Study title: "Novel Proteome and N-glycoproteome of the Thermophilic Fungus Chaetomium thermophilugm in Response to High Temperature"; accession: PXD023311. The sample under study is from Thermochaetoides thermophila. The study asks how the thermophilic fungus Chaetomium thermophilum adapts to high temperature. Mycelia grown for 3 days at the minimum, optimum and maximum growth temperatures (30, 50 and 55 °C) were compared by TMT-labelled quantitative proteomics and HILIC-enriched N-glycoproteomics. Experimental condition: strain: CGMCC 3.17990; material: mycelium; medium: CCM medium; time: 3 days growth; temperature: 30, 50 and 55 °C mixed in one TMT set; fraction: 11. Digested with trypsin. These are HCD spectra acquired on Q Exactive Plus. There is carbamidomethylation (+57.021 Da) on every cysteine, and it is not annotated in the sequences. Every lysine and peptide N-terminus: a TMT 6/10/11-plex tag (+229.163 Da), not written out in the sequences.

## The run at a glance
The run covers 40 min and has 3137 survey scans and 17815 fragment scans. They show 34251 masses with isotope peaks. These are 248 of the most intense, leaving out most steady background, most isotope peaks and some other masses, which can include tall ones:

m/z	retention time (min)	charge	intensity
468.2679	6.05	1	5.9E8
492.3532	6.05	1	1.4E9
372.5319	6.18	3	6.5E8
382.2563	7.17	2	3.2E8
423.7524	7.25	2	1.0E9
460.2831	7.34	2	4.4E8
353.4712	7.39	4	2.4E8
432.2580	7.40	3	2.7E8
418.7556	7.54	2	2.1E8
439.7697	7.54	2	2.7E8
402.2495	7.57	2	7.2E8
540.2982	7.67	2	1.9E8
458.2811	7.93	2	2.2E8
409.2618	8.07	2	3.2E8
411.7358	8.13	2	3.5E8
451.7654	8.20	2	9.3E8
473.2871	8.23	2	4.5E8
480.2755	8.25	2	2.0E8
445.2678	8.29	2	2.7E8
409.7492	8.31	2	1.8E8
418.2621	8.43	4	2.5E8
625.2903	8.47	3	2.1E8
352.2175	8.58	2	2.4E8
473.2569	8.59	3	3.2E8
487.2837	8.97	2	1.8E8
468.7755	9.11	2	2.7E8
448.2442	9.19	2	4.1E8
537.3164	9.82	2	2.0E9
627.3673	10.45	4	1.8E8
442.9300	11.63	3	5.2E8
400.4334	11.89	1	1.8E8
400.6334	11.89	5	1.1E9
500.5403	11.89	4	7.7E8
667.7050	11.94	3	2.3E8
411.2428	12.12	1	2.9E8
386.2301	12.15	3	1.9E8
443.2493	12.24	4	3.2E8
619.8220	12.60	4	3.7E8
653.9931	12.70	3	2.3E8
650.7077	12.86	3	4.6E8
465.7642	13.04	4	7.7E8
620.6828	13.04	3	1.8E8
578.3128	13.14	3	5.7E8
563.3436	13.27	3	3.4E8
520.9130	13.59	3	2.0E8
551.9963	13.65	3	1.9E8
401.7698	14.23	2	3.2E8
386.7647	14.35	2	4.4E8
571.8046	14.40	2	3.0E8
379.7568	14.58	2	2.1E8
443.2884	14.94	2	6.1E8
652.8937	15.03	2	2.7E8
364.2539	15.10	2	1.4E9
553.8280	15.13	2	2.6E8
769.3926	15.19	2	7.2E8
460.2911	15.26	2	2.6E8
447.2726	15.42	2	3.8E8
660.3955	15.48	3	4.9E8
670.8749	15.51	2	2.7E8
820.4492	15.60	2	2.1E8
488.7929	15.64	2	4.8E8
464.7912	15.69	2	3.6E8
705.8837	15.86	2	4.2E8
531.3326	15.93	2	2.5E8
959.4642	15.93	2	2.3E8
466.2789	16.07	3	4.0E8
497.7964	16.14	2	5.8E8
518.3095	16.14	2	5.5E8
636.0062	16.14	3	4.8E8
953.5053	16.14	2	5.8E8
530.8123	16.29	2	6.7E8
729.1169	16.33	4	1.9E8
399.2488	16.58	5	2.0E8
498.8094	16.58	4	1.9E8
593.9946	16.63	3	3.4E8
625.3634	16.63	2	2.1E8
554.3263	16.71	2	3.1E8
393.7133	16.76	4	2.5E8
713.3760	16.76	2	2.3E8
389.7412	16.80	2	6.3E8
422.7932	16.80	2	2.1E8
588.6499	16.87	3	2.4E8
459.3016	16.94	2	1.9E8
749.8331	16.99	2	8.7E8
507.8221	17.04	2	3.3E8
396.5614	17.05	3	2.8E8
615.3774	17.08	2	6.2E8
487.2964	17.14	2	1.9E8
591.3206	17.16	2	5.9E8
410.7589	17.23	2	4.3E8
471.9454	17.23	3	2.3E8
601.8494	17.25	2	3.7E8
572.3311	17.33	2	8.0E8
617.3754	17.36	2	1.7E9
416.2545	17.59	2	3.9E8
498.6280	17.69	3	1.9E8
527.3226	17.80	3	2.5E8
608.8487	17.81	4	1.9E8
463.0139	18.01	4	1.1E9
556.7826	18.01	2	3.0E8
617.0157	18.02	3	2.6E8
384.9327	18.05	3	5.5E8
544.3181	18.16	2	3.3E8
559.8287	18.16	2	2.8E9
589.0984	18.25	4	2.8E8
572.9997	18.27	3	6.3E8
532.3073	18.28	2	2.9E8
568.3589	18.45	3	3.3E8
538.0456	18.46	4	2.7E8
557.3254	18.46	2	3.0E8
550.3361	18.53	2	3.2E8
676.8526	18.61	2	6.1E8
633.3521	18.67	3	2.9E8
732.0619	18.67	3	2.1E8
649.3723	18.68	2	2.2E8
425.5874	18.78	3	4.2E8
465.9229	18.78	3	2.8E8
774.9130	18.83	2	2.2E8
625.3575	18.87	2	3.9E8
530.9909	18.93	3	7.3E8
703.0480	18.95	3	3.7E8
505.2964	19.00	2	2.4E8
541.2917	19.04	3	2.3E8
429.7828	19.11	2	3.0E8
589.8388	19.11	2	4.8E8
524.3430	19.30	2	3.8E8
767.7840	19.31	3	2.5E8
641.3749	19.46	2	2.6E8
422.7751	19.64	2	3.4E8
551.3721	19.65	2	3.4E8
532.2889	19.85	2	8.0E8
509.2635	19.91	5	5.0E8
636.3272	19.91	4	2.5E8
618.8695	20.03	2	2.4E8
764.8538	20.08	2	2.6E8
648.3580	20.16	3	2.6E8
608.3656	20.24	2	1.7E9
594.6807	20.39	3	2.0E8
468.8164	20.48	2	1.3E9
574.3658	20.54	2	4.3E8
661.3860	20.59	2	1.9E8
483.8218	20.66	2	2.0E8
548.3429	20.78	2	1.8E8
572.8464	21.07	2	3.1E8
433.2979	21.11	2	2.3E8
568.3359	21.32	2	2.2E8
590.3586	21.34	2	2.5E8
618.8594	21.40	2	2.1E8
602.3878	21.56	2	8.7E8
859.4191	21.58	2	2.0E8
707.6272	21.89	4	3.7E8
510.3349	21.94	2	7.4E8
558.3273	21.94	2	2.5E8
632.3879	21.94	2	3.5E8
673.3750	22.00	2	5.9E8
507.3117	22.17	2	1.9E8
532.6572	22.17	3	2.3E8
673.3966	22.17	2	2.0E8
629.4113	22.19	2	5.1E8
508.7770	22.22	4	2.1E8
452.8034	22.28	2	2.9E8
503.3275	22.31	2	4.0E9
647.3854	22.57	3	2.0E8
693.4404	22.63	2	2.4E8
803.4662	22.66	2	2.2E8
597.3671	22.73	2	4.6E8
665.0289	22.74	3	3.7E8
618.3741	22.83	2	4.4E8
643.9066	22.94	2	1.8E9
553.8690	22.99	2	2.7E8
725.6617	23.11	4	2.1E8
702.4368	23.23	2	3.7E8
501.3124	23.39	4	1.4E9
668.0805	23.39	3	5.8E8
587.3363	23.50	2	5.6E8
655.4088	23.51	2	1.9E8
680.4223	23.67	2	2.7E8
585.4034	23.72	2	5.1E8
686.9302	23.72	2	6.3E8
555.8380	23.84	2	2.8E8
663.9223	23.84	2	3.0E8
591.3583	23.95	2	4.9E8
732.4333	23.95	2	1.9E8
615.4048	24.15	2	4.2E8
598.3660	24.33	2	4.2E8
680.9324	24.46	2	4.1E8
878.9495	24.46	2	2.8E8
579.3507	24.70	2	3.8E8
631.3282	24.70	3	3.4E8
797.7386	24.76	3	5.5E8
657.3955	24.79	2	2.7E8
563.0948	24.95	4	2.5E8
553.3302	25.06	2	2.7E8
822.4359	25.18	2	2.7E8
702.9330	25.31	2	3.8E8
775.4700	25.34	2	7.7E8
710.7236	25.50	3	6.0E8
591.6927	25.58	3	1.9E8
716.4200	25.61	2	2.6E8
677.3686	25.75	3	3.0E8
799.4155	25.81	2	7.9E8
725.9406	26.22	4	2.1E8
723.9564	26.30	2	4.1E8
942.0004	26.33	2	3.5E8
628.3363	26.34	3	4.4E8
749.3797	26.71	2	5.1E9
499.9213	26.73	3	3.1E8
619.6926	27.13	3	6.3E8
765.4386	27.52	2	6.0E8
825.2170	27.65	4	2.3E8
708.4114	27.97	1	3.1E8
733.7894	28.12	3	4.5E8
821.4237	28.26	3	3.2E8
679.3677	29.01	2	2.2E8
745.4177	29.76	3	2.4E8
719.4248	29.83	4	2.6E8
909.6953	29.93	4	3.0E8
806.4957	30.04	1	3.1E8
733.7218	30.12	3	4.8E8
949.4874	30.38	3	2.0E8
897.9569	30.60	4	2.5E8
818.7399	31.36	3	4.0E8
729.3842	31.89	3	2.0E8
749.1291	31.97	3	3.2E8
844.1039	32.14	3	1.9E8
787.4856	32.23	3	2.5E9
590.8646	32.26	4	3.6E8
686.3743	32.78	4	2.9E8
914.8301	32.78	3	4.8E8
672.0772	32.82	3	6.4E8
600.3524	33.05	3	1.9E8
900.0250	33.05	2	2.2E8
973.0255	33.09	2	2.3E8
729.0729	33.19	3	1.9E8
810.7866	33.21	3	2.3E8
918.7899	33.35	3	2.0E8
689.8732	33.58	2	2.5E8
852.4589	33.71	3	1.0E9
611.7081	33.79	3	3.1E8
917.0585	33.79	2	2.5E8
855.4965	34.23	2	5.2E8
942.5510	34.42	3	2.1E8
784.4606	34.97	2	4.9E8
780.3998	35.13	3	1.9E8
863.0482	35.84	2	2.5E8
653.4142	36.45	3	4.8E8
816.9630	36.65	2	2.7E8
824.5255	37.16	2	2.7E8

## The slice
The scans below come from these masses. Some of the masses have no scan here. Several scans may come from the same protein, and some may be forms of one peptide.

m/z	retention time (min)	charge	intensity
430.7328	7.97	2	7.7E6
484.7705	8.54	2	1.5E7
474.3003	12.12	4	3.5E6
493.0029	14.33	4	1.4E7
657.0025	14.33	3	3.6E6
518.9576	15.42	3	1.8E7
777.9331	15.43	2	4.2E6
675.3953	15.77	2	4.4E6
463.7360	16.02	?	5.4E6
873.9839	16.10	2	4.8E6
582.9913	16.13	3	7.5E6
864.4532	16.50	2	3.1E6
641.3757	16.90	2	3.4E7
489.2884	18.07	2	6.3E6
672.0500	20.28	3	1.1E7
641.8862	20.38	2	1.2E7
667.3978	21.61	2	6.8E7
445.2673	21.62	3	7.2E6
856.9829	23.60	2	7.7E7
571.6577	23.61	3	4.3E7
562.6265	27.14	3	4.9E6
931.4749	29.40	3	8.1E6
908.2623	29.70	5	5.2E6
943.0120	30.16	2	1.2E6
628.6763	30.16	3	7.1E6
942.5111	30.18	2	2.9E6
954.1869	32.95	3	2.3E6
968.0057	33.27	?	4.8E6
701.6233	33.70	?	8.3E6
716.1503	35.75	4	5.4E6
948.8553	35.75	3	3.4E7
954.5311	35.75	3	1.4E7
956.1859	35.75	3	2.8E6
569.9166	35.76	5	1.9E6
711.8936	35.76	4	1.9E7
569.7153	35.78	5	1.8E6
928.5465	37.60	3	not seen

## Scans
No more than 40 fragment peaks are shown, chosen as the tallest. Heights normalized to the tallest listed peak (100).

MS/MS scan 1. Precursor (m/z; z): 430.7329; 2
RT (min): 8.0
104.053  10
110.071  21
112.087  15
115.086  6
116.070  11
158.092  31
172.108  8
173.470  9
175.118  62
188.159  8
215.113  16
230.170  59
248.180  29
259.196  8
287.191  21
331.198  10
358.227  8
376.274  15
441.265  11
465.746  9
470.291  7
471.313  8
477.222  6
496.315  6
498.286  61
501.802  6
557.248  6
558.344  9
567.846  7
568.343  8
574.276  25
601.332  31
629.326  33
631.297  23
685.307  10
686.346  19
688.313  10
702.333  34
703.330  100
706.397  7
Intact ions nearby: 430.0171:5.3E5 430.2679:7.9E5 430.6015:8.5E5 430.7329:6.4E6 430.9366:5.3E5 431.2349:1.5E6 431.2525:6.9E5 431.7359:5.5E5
Peptide matches:
1. GPGGMGR - high
Ion assignments:
104.053	immonium M
112.087	immonium R-17
158.092	y1-17
175.118	y1
215.113	y2-17
230.170	tag ion
259.196	a1
287.191	b1
441.265	b3
470.291	a4
477.222	y5
498.286	b4
557.248	y6-17
574.276	y6
601.332	a5
629.326	b5
686.346	b6

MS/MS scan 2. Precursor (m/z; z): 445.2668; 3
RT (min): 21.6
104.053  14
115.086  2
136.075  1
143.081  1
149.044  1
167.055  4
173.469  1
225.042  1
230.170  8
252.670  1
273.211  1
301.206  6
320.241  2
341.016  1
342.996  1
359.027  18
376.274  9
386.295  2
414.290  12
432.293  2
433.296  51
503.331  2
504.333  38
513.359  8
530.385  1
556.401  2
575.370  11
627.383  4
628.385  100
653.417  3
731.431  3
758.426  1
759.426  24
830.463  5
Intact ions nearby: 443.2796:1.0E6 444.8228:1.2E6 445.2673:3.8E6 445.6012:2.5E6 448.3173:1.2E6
Peptide matches:
1. AIVDMAAGK - high
Ion assignments:
104.053	immonium M
115.086	int AA-28
143.081	int AA
230.170	tag ion
252.670	y3^2
273.211	a1
301.206	b1
376.274	y1
386.295	a2
414.290	b2
433.296	y2
504.333	y3
513.359	b3
575.370	y4
628.385	b4
731.431	a5
759.426	b5
830.463	b6

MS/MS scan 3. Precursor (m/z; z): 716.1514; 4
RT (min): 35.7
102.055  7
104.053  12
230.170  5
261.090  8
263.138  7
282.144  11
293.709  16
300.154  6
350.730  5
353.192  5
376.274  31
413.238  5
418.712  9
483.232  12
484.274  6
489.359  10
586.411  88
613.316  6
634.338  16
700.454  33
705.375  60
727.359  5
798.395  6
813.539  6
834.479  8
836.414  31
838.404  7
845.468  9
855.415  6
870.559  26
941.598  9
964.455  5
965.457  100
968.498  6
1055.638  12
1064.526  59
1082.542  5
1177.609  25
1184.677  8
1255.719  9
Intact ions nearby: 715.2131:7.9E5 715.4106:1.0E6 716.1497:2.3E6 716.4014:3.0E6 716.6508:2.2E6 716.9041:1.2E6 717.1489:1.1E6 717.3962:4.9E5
Peptide matches:
1. AFADAMEVIP(ox)TTLAENAGLNPIK at M+1 - fairly high
Ion assignments:
102.055	immonium E
104.053	immonium M
230.170	tag ion
261.090	int ME
293.709	y3^2
350.730	y4^2
376.274	y1
489.359	y2
586.411	y3
634.338	b4
700.454	y4
705.375	b5
813.539	y5
836.414	b6
870.559	y6
941.598	y7
965.457	b7
1055.638	y8
1064.526	b8
1177.609	b9
1184.677	y9
1255.719	y10

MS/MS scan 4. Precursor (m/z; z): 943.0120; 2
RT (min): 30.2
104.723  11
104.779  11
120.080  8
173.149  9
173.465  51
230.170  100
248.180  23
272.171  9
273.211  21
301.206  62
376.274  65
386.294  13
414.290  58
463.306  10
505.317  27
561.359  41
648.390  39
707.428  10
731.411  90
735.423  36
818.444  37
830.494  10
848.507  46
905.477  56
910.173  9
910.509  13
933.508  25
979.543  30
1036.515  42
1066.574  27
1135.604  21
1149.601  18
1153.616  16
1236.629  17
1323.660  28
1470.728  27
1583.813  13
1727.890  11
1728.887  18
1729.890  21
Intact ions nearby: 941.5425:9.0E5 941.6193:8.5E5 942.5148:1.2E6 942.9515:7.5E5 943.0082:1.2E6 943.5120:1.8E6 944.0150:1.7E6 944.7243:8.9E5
Peptide matches:
1. AIFSSLMSSPEEK at M+1 - high
Ion assignments:
120.080	immonium F
230.170	tag ion
273.211	a1
301.206	b1
376.274	y1
386.294	a2
414.290	b2
505.317	y2
561.359	b3
648.390	b4
707.428	a5
731.411	y4
735.423	b5
818.444	y5
830.494	b6-18
848.507	b6
905.477	y6
933.508	precursor-18^2
979.543	b7
1036.515	y7
1066.574	b8
1135.604	b9-18
1149.601	y8
1153.616	b9
1236.629	y9
1323.660	y10
1470.728	y11
1583.813	y12

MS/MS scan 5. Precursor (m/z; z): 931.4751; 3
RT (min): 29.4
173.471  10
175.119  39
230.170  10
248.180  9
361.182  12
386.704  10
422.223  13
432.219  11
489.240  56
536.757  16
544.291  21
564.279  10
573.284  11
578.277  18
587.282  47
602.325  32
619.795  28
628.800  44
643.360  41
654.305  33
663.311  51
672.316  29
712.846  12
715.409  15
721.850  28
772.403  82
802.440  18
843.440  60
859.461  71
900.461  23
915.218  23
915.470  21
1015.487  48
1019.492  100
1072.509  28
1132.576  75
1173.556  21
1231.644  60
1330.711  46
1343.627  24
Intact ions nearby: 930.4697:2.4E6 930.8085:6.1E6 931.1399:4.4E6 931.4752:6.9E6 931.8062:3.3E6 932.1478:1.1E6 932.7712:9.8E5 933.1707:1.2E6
Peptide matches:
1. AQDVEAGDGTTSVVVICGSLLGAADR at M+2 - high
Ion assignments:
175.119	y1
230.170	tag ion
361.182	y3
432.219	y4
489.240	y5
544.291	b3
602.325	y6
643.360	b4
715.409	y7
772.403	b5
802.440	y8
843.440	b6
859.461	y9
900.461	b7
1015.487	b8
1019.492	y10
1072.509	b9
1132.576	y11
1173.556	b10
1231.644	y12
1330.711	y13
1343.627	b12-18

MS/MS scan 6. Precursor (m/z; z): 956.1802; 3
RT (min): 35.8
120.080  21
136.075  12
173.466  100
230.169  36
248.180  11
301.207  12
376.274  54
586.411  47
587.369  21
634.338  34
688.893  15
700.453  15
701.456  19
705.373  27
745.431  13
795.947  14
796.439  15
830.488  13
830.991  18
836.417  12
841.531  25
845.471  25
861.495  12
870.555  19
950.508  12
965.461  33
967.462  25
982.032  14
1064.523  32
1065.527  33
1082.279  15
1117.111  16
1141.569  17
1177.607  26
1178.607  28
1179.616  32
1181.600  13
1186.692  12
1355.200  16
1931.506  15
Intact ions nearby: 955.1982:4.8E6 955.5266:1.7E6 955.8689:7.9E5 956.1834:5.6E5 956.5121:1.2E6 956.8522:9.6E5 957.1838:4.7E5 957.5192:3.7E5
Peptide matches:
1. AFADAMEVIPTTLAENAGLNPIK and a sodium ion in place of a proton (+21.982 Da), position not fixed by the fragments - fairly high
Ion assignments:
120.080	immonium F
230.169	tag ion
301.207	b1
376.274	y1
586.411	y3
634.338	b4
700.453	y4
705.373	b5
836.417	b6
845.471	y14^2
870.555	y6
950.508	precursor-17^3
965.461	b7
1064.523	b8
1065.527	b8 13C
1117.111	y19^2
1177.607	b9
1178.607	b9 13C
1179.616	b9 13C2

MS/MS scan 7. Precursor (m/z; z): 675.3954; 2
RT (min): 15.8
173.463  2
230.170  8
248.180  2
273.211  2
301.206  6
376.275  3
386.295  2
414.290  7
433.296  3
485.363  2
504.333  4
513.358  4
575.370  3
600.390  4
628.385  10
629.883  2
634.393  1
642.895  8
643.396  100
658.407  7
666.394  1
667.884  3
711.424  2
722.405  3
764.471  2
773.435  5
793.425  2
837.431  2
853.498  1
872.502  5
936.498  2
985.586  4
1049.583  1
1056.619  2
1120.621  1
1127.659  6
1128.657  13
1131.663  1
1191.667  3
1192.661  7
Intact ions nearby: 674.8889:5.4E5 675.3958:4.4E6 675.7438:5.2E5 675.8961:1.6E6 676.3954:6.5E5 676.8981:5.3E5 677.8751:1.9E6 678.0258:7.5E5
Compared with scan 2, this peptide measures about 16.00 Da heavier. Recurring here: scan 2's b1, b2, b3, b4, y1, y2, y3 and y4.
Peptide matches:
1. AIVDM(ox)AAGK - high
Ion assignments:
230.170	tag ion
273.211	a1
301.206	b1
376.275	y1
386.295	a2
414.290	b2
433.296	y2
485.363	a3
504.333	y3
513.358	b3
575.370	y4
600.390	a4
628.385	b4
643.396	precursor-64^2
658.407	y5-64
666.394	precursor-18^2
711.424	b5-64
722.405	y5
773.435	y6-64
837.431	y6
853.498	b7-64
872.502	y7-64
936.498	y7
985.586	y8-64
1049.583	y8

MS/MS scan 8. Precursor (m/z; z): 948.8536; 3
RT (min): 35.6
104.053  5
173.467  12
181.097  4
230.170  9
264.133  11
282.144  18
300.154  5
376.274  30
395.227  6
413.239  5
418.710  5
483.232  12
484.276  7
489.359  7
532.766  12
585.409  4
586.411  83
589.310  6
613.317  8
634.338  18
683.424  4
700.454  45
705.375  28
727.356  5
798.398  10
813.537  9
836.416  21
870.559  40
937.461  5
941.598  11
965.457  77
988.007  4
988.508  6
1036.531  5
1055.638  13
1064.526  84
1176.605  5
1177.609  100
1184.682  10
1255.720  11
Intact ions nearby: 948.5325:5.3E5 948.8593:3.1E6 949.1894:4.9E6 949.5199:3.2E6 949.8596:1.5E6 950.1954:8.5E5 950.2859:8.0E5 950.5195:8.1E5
Relative to scan 6, this peptide measures about 21.98 Da lighter. Shared peaks include scan 6's b6, b7, b8, b9, y1, y3, y4 and y6.
Peptide matches:
1. AFADAMEVIPTTLAENAGLNPIK - high
Ion assignments:
104.053	immonium M
230.170	tag ion
282.144	int PTT-18
300.154	int PTT
376.274	y1
413.239	int IPTT
484.276	int PTTLA
489.359	y2
586.411	y3
613.317	int PTTLAE
634.338	b4
683.424	y4-17
700.454	y4
705.375	b5
813.537	y5
836.416	b6
870.559	y6
937.461	a7
941.598	y7
965.457	b7
1036.531	a8
1055.638	y8
1064.526	b8
1177.609	b9
1184.682	y9
1255.720	y10

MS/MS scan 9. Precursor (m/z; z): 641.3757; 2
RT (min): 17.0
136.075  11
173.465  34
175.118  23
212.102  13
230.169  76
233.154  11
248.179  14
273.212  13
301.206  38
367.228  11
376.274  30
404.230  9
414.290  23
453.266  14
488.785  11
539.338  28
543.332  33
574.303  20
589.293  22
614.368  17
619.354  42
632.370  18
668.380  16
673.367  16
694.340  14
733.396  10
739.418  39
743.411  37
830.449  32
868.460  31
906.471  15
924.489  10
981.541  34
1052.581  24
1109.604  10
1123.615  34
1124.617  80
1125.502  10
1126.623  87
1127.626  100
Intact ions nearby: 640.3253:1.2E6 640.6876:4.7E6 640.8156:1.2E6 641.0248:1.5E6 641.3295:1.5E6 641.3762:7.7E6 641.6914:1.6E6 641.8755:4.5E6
Peptide matches:
1. ALEAEYK - high
Ion assignments:
136.075	immonium Y
230.169	tag ion
273.212	a1
301.206	b1
376.274	y1
414.290	b2
539.338	y2
543.332	b3
614.368	b4
632.370	precursor-18^2
668.380	y3
739.418	y4
743.411	b5
868.460	y5
906.471	b6
981.541	y6

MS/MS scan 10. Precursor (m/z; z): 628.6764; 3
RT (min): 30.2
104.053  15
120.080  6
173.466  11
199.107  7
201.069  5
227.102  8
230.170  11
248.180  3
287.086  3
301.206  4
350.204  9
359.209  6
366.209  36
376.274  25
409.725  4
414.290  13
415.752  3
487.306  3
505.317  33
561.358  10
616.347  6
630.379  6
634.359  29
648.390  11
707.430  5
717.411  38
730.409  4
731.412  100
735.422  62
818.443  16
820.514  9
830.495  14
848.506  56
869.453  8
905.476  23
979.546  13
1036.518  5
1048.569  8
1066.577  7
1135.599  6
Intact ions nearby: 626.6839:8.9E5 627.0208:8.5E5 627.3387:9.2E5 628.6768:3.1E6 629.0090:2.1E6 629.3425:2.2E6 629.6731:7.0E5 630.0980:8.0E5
Peptide matches:
1. AIFSSLMSSPEEK - high
Ion assignments:
104.053	immonium M
120.080	immonium F
199.107	int PE-28
227.102	int PE
230.170	tag ion
301.206	b1
366.209	y4^2
376.274	y1
409.725	y5^2
414.290	b2
487.306	y2-18
505.317	y2
561.358	b3
616.347	y3-18
630.379	b4-18
634.359	y3
648.390	b4
707.430	a5
717.411	b5-18
731.412	y4
735.422	b5
818.443	y5
820.514	a6
830.495	b6-18
848.506	b6
905.476	y6
979.546	b7
1036.518	y7
1048.569	b8-18
1066.577	b8
1135.599	b9-18

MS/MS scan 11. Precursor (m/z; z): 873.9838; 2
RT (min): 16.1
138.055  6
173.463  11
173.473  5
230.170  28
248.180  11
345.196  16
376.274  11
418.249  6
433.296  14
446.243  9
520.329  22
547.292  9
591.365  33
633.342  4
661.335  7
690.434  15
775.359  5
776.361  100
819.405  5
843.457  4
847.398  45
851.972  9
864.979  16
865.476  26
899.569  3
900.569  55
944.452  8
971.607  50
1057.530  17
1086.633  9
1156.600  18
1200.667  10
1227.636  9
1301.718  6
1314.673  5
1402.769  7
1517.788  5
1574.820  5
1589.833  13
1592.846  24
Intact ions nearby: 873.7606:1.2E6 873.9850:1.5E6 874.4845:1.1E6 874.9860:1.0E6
Peptide matches:
1. DTTNDAPLVASGK - high
Ion assignments:
230.170	tag ion
345.196	b1
376.274	y1
418.249	a2
433.296	y2
446.243	b2
520.329	y3
547.292	b3
591.365	y4
633.342	a4
661.335	b4
690.434	y5
776.361	b5
819.405	a6
847.398	b6
864.979	precursor-18^2
865.476	precursor-17^2
900.569	y7
944.452	b7
971.607	y8
1057.530	b8
1086.633	y9
1156.600	b9
1200.667	y10
1227.636	b10
1301.718	y11
1314.673	b11
1402.769	y12

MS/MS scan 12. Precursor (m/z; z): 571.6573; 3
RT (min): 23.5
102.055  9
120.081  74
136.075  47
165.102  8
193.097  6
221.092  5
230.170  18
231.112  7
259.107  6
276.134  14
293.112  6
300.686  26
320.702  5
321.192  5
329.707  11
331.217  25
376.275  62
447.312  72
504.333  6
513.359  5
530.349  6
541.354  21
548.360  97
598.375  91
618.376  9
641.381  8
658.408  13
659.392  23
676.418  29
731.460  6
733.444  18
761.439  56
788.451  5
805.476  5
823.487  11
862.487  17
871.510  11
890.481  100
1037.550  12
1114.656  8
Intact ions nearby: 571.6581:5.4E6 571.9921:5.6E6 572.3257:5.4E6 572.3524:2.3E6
Peptide matches:
1. TPLGYEFQTAK - high
Ion assignments:
102.055	immonium E
120.081	immonium F
136.075	immonium Y
193.097	int GY-28
221.092	int GY
230.170	tag ion
276.134	int FQ
293.112	int YE
329.707	y4-18^2
331.217	b1
376.275	y1
447.312	y2
513.359	a3
530.349	y3-18
541.354	b3
548.360	y3
598.375	b4
658.408	y4-18
659.392	y4-17
676.418	y4
733.444	a5
761.439	b5
805.476	y5-18
823.487	y5
862.487	a6
890.481	b6
1037.550	b7

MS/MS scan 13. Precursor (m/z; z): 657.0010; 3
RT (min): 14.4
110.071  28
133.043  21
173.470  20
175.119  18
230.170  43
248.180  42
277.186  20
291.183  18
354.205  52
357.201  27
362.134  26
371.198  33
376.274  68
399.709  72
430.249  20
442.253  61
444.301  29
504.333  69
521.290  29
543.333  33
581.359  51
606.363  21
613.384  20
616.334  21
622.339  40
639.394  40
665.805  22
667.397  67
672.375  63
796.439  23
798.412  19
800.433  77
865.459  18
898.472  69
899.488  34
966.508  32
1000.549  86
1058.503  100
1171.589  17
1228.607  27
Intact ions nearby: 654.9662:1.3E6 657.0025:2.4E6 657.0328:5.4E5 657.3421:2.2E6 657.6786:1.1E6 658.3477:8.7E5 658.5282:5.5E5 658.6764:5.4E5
Peptide matches:
1. ITHCGICGSDLHTLR - high
Ion assignments:
110.071	immonium H
133.043	immonium C(cam)
175.119	y1
230.170	tag ion
291.183	b3^2
371.198	b4^2
399.709	b5^2
444.301	b2
581.359	b3
639.394	y5
665.805	b10^2
798.412	b5
898.472	y8
1058.503	y9
1171.589	y10
1228.607	y11

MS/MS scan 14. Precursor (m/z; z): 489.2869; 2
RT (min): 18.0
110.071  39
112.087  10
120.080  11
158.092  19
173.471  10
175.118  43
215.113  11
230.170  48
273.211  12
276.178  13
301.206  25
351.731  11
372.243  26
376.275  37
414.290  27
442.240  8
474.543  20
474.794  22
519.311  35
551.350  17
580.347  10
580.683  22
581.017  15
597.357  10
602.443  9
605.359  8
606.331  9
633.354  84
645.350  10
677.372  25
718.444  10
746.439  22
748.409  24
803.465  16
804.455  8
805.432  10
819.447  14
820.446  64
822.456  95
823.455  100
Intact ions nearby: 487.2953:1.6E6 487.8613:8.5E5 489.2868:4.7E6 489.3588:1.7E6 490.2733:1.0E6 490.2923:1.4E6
Peptide matches:
1. AAFNLGR - fairly high
Ion assignments:
112.087	immonium R-17
120.080	immonium F
158.092	y1-17
175.118	y1
215.113	y2-17
230.170	tag ion
273.211	a1
301.206	b1
372.243	b2
442.240	y4-17
519.311	b3
605.359	a4
606.331	y5
633.354	b4
677.372	y6
718.444	a5
746.439	b5
803.465	b6

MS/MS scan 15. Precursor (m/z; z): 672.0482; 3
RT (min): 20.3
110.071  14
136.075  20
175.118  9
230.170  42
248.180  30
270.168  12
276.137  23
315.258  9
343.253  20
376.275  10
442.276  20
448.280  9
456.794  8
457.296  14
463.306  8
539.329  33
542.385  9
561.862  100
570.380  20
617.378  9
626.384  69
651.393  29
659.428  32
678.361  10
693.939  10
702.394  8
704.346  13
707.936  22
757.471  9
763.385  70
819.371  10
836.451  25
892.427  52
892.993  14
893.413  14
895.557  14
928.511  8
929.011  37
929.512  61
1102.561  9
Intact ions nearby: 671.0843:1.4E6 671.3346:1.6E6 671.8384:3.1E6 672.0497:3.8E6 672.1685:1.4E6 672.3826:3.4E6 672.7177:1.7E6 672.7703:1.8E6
Peptide matches:
1. LSMSDEPLPRPVSK - high
Ion assignments:
230.170	tag ion
315.258	a1
343.253	b1
376.275	y1
448.280	y6-17^2
456.794	y6^2
463.306	y2
561.862	y8^2
617.378	y9-18^2
626.384	y9^2
659.428	y4
678.361	b10^2
763.385	b5
836.451	y13^2
892.427	b6
895.557	y6-17
1102.561	b8

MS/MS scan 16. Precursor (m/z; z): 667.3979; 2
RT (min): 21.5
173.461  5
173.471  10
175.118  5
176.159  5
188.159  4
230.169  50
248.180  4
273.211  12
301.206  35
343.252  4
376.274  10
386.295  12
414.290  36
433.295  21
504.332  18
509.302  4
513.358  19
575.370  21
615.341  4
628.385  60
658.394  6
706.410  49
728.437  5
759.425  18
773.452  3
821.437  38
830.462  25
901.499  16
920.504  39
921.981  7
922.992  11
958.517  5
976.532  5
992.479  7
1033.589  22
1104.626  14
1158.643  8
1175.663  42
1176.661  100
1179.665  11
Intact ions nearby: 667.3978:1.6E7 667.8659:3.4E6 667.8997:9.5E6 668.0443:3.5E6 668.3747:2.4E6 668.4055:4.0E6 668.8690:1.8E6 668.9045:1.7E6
The same neutral mass as scan 2, in a different charge state and at about the same time. Shared peaks include scan 2's b3, b4, b5, b6, y1, y2, y3 and y4.
Peptide matches:
1. AIVDMAAGK - high
Ion assignments:
230.169	tag ion
273.211	a1
301.206	b1
376.274	y1
386.295	a2
414.290	b2
433.295	y2
504.332	y3
513.358	b3
575.370	y4
628.385	b4
658.394	precursor-18^2
706.410	y5
759.425	b5
821.437	y6
830.462	b6
901.499	b7
920.504	y7
958.517	b8
1033.589	y8

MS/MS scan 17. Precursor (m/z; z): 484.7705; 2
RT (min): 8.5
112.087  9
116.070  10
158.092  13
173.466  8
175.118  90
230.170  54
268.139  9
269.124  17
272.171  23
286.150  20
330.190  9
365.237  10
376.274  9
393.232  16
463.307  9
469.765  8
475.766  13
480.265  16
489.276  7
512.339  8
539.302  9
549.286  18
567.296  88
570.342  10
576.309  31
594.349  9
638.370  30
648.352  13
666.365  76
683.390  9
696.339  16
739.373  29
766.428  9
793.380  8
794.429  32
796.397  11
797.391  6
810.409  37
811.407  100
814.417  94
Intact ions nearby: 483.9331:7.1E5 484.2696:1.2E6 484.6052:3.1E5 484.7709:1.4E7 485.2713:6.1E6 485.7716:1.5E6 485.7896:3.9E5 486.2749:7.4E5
Peptide matches: unknown

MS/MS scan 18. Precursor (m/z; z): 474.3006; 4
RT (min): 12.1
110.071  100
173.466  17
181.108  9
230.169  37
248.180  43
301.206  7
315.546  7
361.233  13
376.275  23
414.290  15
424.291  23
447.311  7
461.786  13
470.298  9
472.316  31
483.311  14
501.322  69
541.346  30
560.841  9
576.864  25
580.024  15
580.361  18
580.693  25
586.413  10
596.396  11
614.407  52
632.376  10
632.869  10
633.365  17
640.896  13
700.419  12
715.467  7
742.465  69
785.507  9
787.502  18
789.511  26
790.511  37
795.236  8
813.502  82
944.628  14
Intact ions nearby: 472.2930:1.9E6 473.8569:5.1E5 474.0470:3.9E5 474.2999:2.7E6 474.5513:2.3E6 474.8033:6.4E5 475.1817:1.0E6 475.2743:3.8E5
Peptide matches:
1. ALSIQAHPNKK - high
Ion assignments:
110.071	immonium H
230.169	tag ion
301.206	b1
315.546	y4^3
361.233	y5^3
376.275	y1
414.290	b2
424.291	y3^2
483.311	b3-18
501.322	b3
541.346	y5^2
576.864	y6^2
586.413	a4
596.396	b4-18
614.407	b4
632.376	y7-17^2
640.896	y7^2
742.465	b5
785.507	a6
813.502	b6
944.628	y4

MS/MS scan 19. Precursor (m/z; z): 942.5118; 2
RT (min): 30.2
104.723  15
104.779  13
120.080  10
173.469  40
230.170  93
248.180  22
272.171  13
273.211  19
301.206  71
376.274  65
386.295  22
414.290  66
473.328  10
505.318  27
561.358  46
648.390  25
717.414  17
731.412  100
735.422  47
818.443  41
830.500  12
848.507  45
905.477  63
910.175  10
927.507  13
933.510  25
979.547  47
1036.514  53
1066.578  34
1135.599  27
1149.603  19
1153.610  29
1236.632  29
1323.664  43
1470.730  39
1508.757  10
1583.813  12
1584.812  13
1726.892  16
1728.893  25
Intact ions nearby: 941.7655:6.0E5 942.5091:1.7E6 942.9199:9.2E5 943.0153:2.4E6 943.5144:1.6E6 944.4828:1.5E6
The same neutral mass as scan 10, in a different charge state and at about the same time. Recurring here: scan 10's b7, b8, y1, y2, y4, y5, y6 and y7.
Peptide matches:
1. AIFSSLMSSPEEK - high
Ion assignments:
120.080	immonium F
230.170	tag ion
273.211	a1
301.206	b1
376.274	y1
386.295	a2
414.290	b2
505.318	y2
561.358	b3
648.390	b4
717.414	b5-18
731.412	y4
735.422	b5
818.443	y5
830.500	b6-18
848.507	b6
905.477	y6
933.510	precursor-18^2
979.547	b7
1036.514	y7
1066.578	b8
1135.599	b9-18
1149.603	y8
1153.610	b9
1236.632	y9
1323.664	y10
1470.730	y11
1508.757	b12
1583.813	y12
1584.812	y12 13C

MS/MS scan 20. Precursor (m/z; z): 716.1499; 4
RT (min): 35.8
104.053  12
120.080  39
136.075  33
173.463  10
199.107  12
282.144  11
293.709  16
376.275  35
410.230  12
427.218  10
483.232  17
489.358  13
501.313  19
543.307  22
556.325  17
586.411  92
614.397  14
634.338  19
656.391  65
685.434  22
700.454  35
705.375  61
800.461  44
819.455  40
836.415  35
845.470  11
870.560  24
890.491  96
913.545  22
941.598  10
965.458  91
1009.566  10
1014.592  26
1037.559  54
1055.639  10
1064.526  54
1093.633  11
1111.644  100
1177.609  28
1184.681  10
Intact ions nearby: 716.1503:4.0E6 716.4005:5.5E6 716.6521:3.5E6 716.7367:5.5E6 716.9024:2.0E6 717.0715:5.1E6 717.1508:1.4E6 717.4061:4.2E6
Peptide matches:
1. AFADAMEVIP(ox)TTLAENAGLNPIK at M+1 - fairly high
Ion assignments:
104.053	immonium M
120.080	immonium F
293.709	y3^2
376.275	y1
489.358	y2
586.411	y3
634.338	b4
700.454	y4
705.375	b5
836.415	b6
870.560	y6
941.598	y7
965.458	b7
1055.639	y8
1064.526	b8
1177.609	b9
1184.681	y9

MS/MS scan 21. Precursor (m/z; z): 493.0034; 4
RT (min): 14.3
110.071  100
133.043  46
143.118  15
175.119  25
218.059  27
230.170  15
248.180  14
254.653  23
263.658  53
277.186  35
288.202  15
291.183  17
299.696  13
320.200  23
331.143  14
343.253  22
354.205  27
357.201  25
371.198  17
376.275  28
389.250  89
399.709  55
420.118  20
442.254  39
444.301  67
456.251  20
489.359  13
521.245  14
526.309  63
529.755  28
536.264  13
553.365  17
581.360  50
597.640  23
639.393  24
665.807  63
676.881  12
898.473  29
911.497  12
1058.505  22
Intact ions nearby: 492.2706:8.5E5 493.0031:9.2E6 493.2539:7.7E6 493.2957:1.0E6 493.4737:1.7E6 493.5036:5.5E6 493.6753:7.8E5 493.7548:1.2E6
The same neutral mass as scan 13, at another charge and at about the same time. Shared peaks include scan 13's b3^2, b4^2, b5^2, b10^2, y1, y5, y8 and y9.
Peptide matches:
1. ITHCGICGSDLHTLR - high
Ion assignments:
110.071	immonium H
133.043	immonium C(cam)
175.119	y1
218.059	int CG
230.170	tag ion
254.653	y4-18^2
263.658	y4^2
288.202	y2
291.183	b3^2
320.200	y5^2
331.143	int CGI
343.253	b1
371.198	b4^2
389.250	y3
399.709	b5^2
420.118	int CGSD
444.301	b2
456.251	b6^2
521.245	y9-17^2
526.309	y4
529.755	y9^2
536.264	b7^2
553.365	a3
581.360	b3
639.393	y5
665.807	b10^2
898.473	y8
911.497	b6
1058.505	y9

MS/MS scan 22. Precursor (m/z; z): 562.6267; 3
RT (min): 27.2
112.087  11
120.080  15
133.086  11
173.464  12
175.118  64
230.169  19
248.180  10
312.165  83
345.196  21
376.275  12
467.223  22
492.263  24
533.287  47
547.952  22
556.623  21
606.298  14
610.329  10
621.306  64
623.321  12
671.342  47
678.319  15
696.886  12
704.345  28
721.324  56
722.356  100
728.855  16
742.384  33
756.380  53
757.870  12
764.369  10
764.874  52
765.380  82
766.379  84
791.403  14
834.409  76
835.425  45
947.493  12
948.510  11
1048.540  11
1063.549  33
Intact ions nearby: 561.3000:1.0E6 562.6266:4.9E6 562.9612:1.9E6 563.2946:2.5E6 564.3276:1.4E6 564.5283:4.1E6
Peptide matches:
1. DFETILDRYER - high
Ion assignments:
112.087	immonium R-17
120.080	immonium F
175.118	y1
230.169	tag ion
312.165	y4^2
345.196	b1
467.223	y3
492.263	b2
533.287	y8^2
556.623	precursor-18^3
606.298	y4-17
610.329	b8^2
621.306	b3
623.321	y4
671.342	y10^2
704.345	b4-18
721.324	y5-17
722.356	b4
756.380	b10^2
834.409	y6-17
947.493	y7-17
1048.540	y8-17
1063.549	b7

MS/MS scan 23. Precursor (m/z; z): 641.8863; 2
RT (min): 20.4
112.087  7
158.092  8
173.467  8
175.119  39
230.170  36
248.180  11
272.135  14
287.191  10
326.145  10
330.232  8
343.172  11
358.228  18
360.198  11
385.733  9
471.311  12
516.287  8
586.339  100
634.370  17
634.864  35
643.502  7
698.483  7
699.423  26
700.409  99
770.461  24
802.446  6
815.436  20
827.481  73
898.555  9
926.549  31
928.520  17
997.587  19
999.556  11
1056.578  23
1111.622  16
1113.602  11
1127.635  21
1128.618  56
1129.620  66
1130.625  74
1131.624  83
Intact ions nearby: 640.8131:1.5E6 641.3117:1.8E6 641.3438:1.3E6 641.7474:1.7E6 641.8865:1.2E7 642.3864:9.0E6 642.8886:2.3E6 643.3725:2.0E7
Peptide matches:
1. ALAIVPEAGGR - low
Ion assignments:
112.087	immonium R-17
158.092	y1-17
175.119	y1
230.170	tag ion
272.135	y3-17
343.172	y4-17
360.198	y4

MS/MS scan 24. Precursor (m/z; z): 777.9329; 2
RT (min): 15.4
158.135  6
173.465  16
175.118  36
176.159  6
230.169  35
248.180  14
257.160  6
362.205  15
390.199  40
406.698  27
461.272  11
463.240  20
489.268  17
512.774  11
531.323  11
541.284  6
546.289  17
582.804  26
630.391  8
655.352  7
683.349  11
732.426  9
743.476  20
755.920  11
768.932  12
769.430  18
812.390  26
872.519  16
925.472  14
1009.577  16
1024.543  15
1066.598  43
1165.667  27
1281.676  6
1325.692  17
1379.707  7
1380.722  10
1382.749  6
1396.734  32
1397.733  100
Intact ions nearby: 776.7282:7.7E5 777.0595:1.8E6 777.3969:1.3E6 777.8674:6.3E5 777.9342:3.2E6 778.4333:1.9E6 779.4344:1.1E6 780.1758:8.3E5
Peptide matches:
1. CVGHEIVGTVVR - high
Ion assignments:
175.118	y1
230.169	tag ion
257.160	y2-17
362.205	a1
390.199	b1
461.272	a2
463.240	b6^2
489.268	b2
512.774	b7^2
531.323	y5
541.284	b8^2
546.289	b3
582.804	b9-18^2
630.391	y6
655.352	a4
683.349	b4
743.476	y7
768.932	precursor-18^2
769.430	precursor-18^2 13C
812.390	b5
872.519	y8
925.472	b6
1009.577	y9
1024.543	b7
1066.598	y10
1165.667	y11
1281.676	b10

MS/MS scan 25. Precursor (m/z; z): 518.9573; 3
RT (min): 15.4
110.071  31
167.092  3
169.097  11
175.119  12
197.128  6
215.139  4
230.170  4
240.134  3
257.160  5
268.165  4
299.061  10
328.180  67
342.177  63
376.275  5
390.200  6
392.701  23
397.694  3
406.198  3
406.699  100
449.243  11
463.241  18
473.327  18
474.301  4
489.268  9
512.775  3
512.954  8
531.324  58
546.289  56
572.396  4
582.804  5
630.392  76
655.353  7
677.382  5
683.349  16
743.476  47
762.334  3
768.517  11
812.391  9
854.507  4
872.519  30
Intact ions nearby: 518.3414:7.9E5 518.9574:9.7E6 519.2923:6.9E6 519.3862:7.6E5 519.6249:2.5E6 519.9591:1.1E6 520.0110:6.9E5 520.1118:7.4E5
Same neutral mass as scan 24, in a different charge state and at about the same time. Shared peaks include scan 24's b5, b6^2, b7^2, y1, y5, y6, y7 and y8.
Peptide matches:
1. CVGHEIVGTVVR - high
Ion assignments:
110.071	immonium H
175.119	y1
230.170	tag ion
257.160	y2-17
342.177	b4^2
390.200	b1
397.694	b5-18^2
406.699	b5^2
463.241	b6^2
474.301	y4
489.268	b2
512.775	b7^2
512.954	precursor-18^3
531.324	y5
546.289	b3
582.804	b9-18^2
630.392	y6
655.353	a4
683.349	b4
743.476	y7
812.391	b5
854.507	y8-18
872.519	y8

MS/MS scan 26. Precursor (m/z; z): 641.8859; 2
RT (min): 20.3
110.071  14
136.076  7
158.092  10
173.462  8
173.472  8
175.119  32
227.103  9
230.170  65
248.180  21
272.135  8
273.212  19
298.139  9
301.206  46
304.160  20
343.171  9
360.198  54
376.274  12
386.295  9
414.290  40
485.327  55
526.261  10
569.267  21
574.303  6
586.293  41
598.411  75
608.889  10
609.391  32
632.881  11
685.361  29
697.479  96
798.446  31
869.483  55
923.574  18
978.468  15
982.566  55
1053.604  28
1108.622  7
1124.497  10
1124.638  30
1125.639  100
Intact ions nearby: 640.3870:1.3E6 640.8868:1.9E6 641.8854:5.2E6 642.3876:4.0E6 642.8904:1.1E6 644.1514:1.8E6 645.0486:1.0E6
Peptide matches:
1. ALAIVPEAGGR - high
Ion assignments:
158.092	y1-17
175.119	y1
227.103	int PE
230.170	tag ion
272.135	y3-17
273.212	a1
298.139	int PEA
301.206	b1
343.171	y4-17
360.198	y4
386.295	a2
414.290	b2
485.327	b3
569.267	y6-17
586.293	y6
598.411	b4
632.881	precursor-18^2
685.361	y7
697.479	b5
798.446	y8
869.483	y9
923.574	b7
982.566	y10

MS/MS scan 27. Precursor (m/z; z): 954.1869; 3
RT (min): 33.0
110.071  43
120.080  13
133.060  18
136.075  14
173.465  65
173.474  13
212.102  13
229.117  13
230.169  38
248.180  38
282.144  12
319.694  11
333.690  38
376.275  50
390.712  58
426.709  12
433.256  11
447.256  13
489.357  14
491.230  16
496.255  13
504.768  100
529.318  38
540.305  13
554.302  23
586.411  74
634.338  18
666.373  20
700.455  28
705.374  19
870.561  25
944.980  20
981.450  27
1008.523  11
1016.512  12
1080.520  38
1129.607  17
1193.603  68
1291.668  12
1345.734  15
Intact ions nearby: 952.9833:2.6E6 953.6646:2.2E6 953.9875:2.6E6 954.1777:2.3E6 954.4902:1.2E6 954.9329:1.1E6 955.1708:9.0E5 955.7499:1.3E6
Relative to scan 8, the neutral mass is about 16.00 Da heavier. The peaks in common include that scan's b4, b5, y1, y2, y3, y4 and y6. Moved by the same mass: that scan's b7 to 981.450, b8 to 1080.520, b9 to 1193.603.
Peptide matches:
1. AFADAM(ox)EVIPTTLAENAGLNPIK - fairly high
Ion assignments:
120.080	immonium F
230.169	tag ion
376.275	y1
489.357	y2
586.411	y3
634.338	b4
700.455	y4
705.374	b5
870.561	y6
981.450	b7
1080.520	b8
1129.607	b9-64
1193.603	b9

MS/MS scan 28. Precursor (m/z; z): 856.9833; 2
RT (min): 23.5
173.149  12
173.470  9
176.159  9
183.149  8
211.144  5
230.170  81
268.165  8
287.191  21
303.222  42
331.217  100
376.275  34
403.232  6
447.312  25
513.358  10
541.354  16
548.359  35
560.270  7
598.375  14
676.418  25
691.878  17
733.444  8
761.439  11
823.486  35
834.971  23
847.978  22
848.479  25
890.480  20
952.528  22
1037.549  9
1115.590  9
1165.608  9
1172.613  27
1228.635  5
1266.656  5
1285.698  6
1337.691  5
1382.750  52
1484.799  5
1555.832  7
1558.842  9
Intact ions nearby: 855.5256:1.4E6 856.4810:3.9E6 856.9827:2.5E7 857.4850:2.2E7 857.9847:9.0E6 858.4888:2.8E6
Same neutral mass as scan 12, at another charge and at about the same time. The peaks in common include that scan's b5, b6, b7, y1, y2, y3, y4 and y5.
Peptide matches:
1. TPLGYEFQTAK - high
Ion assignments:
183.149	int PL-28
211.144	int PL
230.170	tag ion
268.165	int PLG
303.222	a1
331.217	b1
376.275	y1
447.312	y2
513.358	a3
541.354	b3
548.359	y3
560.270	int PLGYE
598.375	b4
676.418	y4
691.878	y10^2
733.444	a5
761.439	b5
823.486	y5
847.978	precursor-18^2
848.479	precursor-18^2 13C
890.480	b6
952.528	y6
1037.549	b7
1115.590	y7
1165.608	b8
1172.613	y8
1266.656	b9
1285.698	y9
1337.691	b10
1382.750	y10

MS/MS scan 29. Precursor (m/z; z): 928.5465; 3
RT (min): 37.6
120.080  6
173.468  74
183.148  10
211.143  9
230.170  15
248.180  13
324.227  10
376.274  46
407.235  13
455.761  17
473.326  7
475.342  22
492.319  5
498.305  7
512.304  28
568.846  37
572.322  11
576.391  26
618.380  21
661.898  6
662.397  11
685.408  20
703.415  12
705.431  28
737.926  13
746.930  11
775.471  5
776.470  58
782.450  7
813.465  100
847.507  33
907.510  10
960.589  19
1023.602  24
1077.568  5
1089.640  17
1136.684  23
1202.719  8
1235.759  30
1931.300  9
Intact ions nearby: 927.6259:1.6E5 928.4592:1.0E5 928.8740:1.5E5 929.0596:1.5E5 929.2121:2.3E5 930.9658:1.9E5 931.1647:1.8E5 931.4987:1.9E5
Peptide matches:
1. ENVLQPLLVSTSAIELAAETVK - fairly high
Ion assignments:
183.148	int PL-28
211.143	int PL
230.170	tag ion
324.227	int PLL
376.274	y1
475.342	y2
572.322	b3
576.391	y3
685.408	b4
705.431	y4
776.470	y5
813.465	b5
847.507	y6
960.589	y7
1023.602	b7
1089.640	y8
1136.684	b8
1202.719	y9
1235.759	b9

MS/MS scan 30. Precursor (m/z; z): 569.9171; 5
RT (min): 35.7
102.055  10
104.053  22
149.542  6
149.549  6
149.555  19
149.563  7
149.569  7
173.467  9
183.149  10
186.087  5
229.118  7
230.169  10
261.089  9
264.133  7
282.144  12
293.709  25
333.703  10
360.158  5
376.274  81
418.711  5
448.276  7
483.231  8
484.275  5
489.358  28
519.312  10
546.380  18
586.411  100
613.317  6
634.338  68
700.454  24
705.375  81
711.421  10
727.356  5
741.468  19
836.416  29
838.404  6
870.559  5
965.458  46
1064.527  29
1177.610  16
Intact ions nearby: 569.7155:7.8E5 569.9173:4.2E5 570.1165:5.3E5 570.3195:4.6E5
Peptide matches:
1. AFADAMEVIPTTLAENAGLNPIK at M+1 - high
Ion assignments:
102.055	immonium E
104.053	immonium M
186.087	int NA
229.118	int EV
230.169	tag ion
261.089	int ME
293.709	y3^2
360.158	int MEV
376.274	y1
448.276	b2
484.275	int PTTLA
489.358	y2
519.312	b3
586.411	y3
613.317	int PTTLAE
634.338	b4
700.454	y4
705.375	b5
836.416	b6
870.559	y6
965.458	b7
1064.527	b8
1177.610	b9

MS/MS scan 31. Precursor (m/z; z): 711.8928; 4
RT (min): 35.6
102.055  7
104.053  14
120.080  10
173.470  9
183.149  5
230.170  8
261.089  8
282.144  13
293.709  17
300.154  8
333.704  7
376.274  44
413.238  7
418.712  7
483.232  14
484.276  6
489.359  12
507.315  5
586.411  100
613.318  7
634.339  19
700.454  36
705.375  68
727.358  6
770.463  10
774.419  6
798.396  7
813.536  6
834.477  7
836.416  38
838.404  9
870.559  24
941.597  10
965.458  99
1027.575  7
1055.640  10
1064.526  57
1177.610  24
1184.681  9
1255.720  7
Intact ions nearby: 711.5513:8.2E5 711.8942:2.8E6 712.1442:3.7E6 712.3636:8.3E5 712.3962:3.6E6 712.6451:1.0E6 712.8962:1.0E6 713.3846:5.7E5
Same neutral mass as scan 8, at another charge and at about the same time. Shared peaks include that scan's y3, y4, y5, y6, y7, y8, y9 and y10.
Peptide matches:
1. AFADAMEVIPTTLAENAGLNPIK - high
Ion assignments:
102.055	immonium E
104.053	immonium M
120.080	immonium F
230.170	tag ion
261.089	int ME
282.144	int PTT-18
293.709	y3^2
300.154	int PTT
376.274	y1
413.238	int IPTT
484.276	int PTTLA
489.359	y2
586.411	y3
613.318	int PTTLAE
634.339	b4
700.454	y4
705.375	b5
813.536	y5
834.477	y14^2
836.416	b6
870.559	y6
941.597	y7
965.458	b7
1055.640	y8
1064.526	b8
1177.610	b9
1184.681	y9
1255.720	y10

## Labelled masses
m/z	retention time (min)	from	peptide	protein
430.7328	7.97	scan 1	GPGGMGR	Protein arginine methyltransferase NDUFAF7 (G0SFH9)
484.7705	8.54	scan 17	unknown	-
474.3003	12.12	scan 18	ALSIQAHPNKK	Mannose-6-phosphate isomerase (G0SA00)
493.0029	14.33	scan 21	ITHCGICGSDLHTLR	alcohol dehydrogenase (NADP(+)) (G0RYU3)
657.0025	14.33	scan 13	ITHCGICGSDLHTLR	alcohol dehydrogenase (NADP(+)) (G0RYU3)
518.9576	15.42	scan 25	CVGHEIVGTVVR	alcohol dehydrogenase (NADP(+)) (G0RYU3)
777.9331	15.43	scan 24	CVGHEIVGTVVR	alcohol dehydrogenase (NADP(+)) (G0RYU3)
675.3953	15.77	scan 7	AIVDM(ox)AAGK	alcohol dehydrogenase (NADP(+)) (G0RYU3)
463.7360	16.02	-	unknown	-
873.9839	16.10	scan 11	DTTNDAPLVASGK	Cytochrome c oxidase assembly-like protein (G0S9E1)
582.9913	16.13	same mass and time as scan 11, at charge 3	DTTNDAPLVASGK	Cytochrome c oxidase assembly-like protein (G0S9E1)
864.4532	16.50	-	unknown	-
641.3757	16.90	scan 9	ALEAEYK	Cytochrome c oxidase assembly-like protein (G0S9E1)
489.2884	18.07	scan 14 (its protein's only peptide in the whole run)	AAFNLGR	Ubiquitin-protein ligase-like protein (G0SBU9) (rests on one peptide)
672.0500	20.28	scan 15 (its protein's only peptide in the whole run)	LSMSDEPLPRPVSK	Large ribosomal subunit protein uL29m (G0S8F3) (rests on one peptide)
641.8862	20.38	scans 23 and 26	ALAIVPEAGGR	Protein arginine methyltransferase NDUFAF7 (G0SFH9)
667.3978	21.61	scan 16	AIVDMAAGK	alcohol dehydrogenase (NADP(+)) (G0RYU3)
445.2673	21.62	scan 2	AIVDMAAGK	alcohol dehydrogenase (NADP(+)) (G0RYU3)
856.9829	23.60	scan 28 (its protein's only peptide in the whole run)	TPLGYEFQTAK	uracil phosphoribosyltransferase (G0S6M2) (rests on one peptide)
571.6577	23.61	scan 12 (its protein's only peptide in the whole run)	TPLGYEFQTAK	uracil phosphoribosyltransferase (G0S6M2) (rests on one peptide)
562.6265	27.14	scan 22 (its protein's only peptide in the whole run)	DFETILDRYER	Tryptophan--tRNA ligase, cytoplasmic (G0SFE5) (rests on one peptide)
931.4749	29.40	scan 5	AQDVEAGDGTTSVVVICGSLLGAADR at M+2	T-complex protein 1 subunit delta (G0SBR0)
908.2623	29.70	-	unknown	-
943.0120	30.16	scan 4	AIFSSLMSSPEEK at M+1	Mannose-6-phosphate isomerase (G0SA00)
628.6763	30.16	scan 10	AIFSSLMSSPEEK	Mannose-6-phosphate isomerase (G0SA00)
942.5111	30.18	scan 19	AIFSSLMSSPEEK	Mannose-6-phosphate isomerase (G0SA00)
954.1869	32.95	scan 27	AFADAM(ox)EVIPTTLAENAGLNPIK	T-complex protein 1 subunit delta (G0SBR0)
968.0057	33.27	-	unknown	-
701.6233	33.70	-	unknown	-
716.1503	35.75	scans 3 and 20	AFADAMEVIP(ox)TTLAENAGLNPIK at M+1	T-complex protein 1 subunit delta (G0SBR0)
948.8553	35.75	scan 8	AFADAMEVIPTTLAENAGLNPIK	T-complex protein 1 subunit delta (G0SBR0)
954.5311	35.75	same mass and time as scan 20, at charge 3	AFADAMEVIP(ox)TTLAENAGLNPIK at M+1	T-complex protein 1 subunit delta (G0SBR0)
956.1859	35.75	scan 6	AFADAMEVIPTTLAENAGLNPIK + a sodium ion in place of a proton (+21.982 Da) (site open)	T-complex protein 1 subunit delta (G0SBR0)
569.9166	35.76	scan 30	AFADAMEVIPTTLAENAGLNPIK at M+1	T-complex protein 1 subunit delta (G0SBR0)
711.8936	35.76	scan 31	AFADAMEVIPTTLAENAGLNPIK	T-complex protein 1 subunit delta (G0SBR0)
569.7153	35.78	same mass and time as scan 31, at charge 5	AFADAMEVIPTTLAENAGLNPIK	T-complex protein 1 subunit delta (G0SBR0)
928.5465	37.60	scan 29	ENVLQPLLVSTSAIELAAETVK	T-complex protein 1 subunit delta (G0SBR0)

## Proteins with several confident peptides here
- Scans 1 and 26: 2 peptides of Protein arginine methyltransferase NDUFAF7 (CTHT_0070890, G0SFH9, Chaetomium thermophilum). These scans cover residues 543-549 and 553-563 of its 575 residues. Scan 23 may belong here too.
- Scans 2, 7, 13, 16, 21, 24 and 25: 3 peptides of alcohol dehydrogenase (NADP(+)) (CTHT_0000590, G0RYU3, Chaetomium thermophilum). These scans cover residues 42-56, 67-78 and 342-350 of its 367 residues.
- Scans 3, 5, 6, 8, 20, 27, 29, 30 and 31: 3 peptides of T-complex protein 1 subunit delta (CTHT_0054460, G0SBR0, Chaetomium thermophilum). These scans cover residues 113-138, 470-492 and 524-545 of its 557 residues.
- Scans 4, 10, 18 and 19: 2 peptides of Mannose-6-phosphate isomerase (CTHT_0040500, G0SA00, Chaetomium thermophilum). These scans cover residues 102-112 and 200-212 of its 455 residues.
- Scans 9 and 11: 2 peptides of Cytochrome c oxidase assembly-like protein (CTHT_0045520, G0S9E1, Chaetomium thermophilum). These scans cover residues 61-67 and 74-86 of its 99 residues.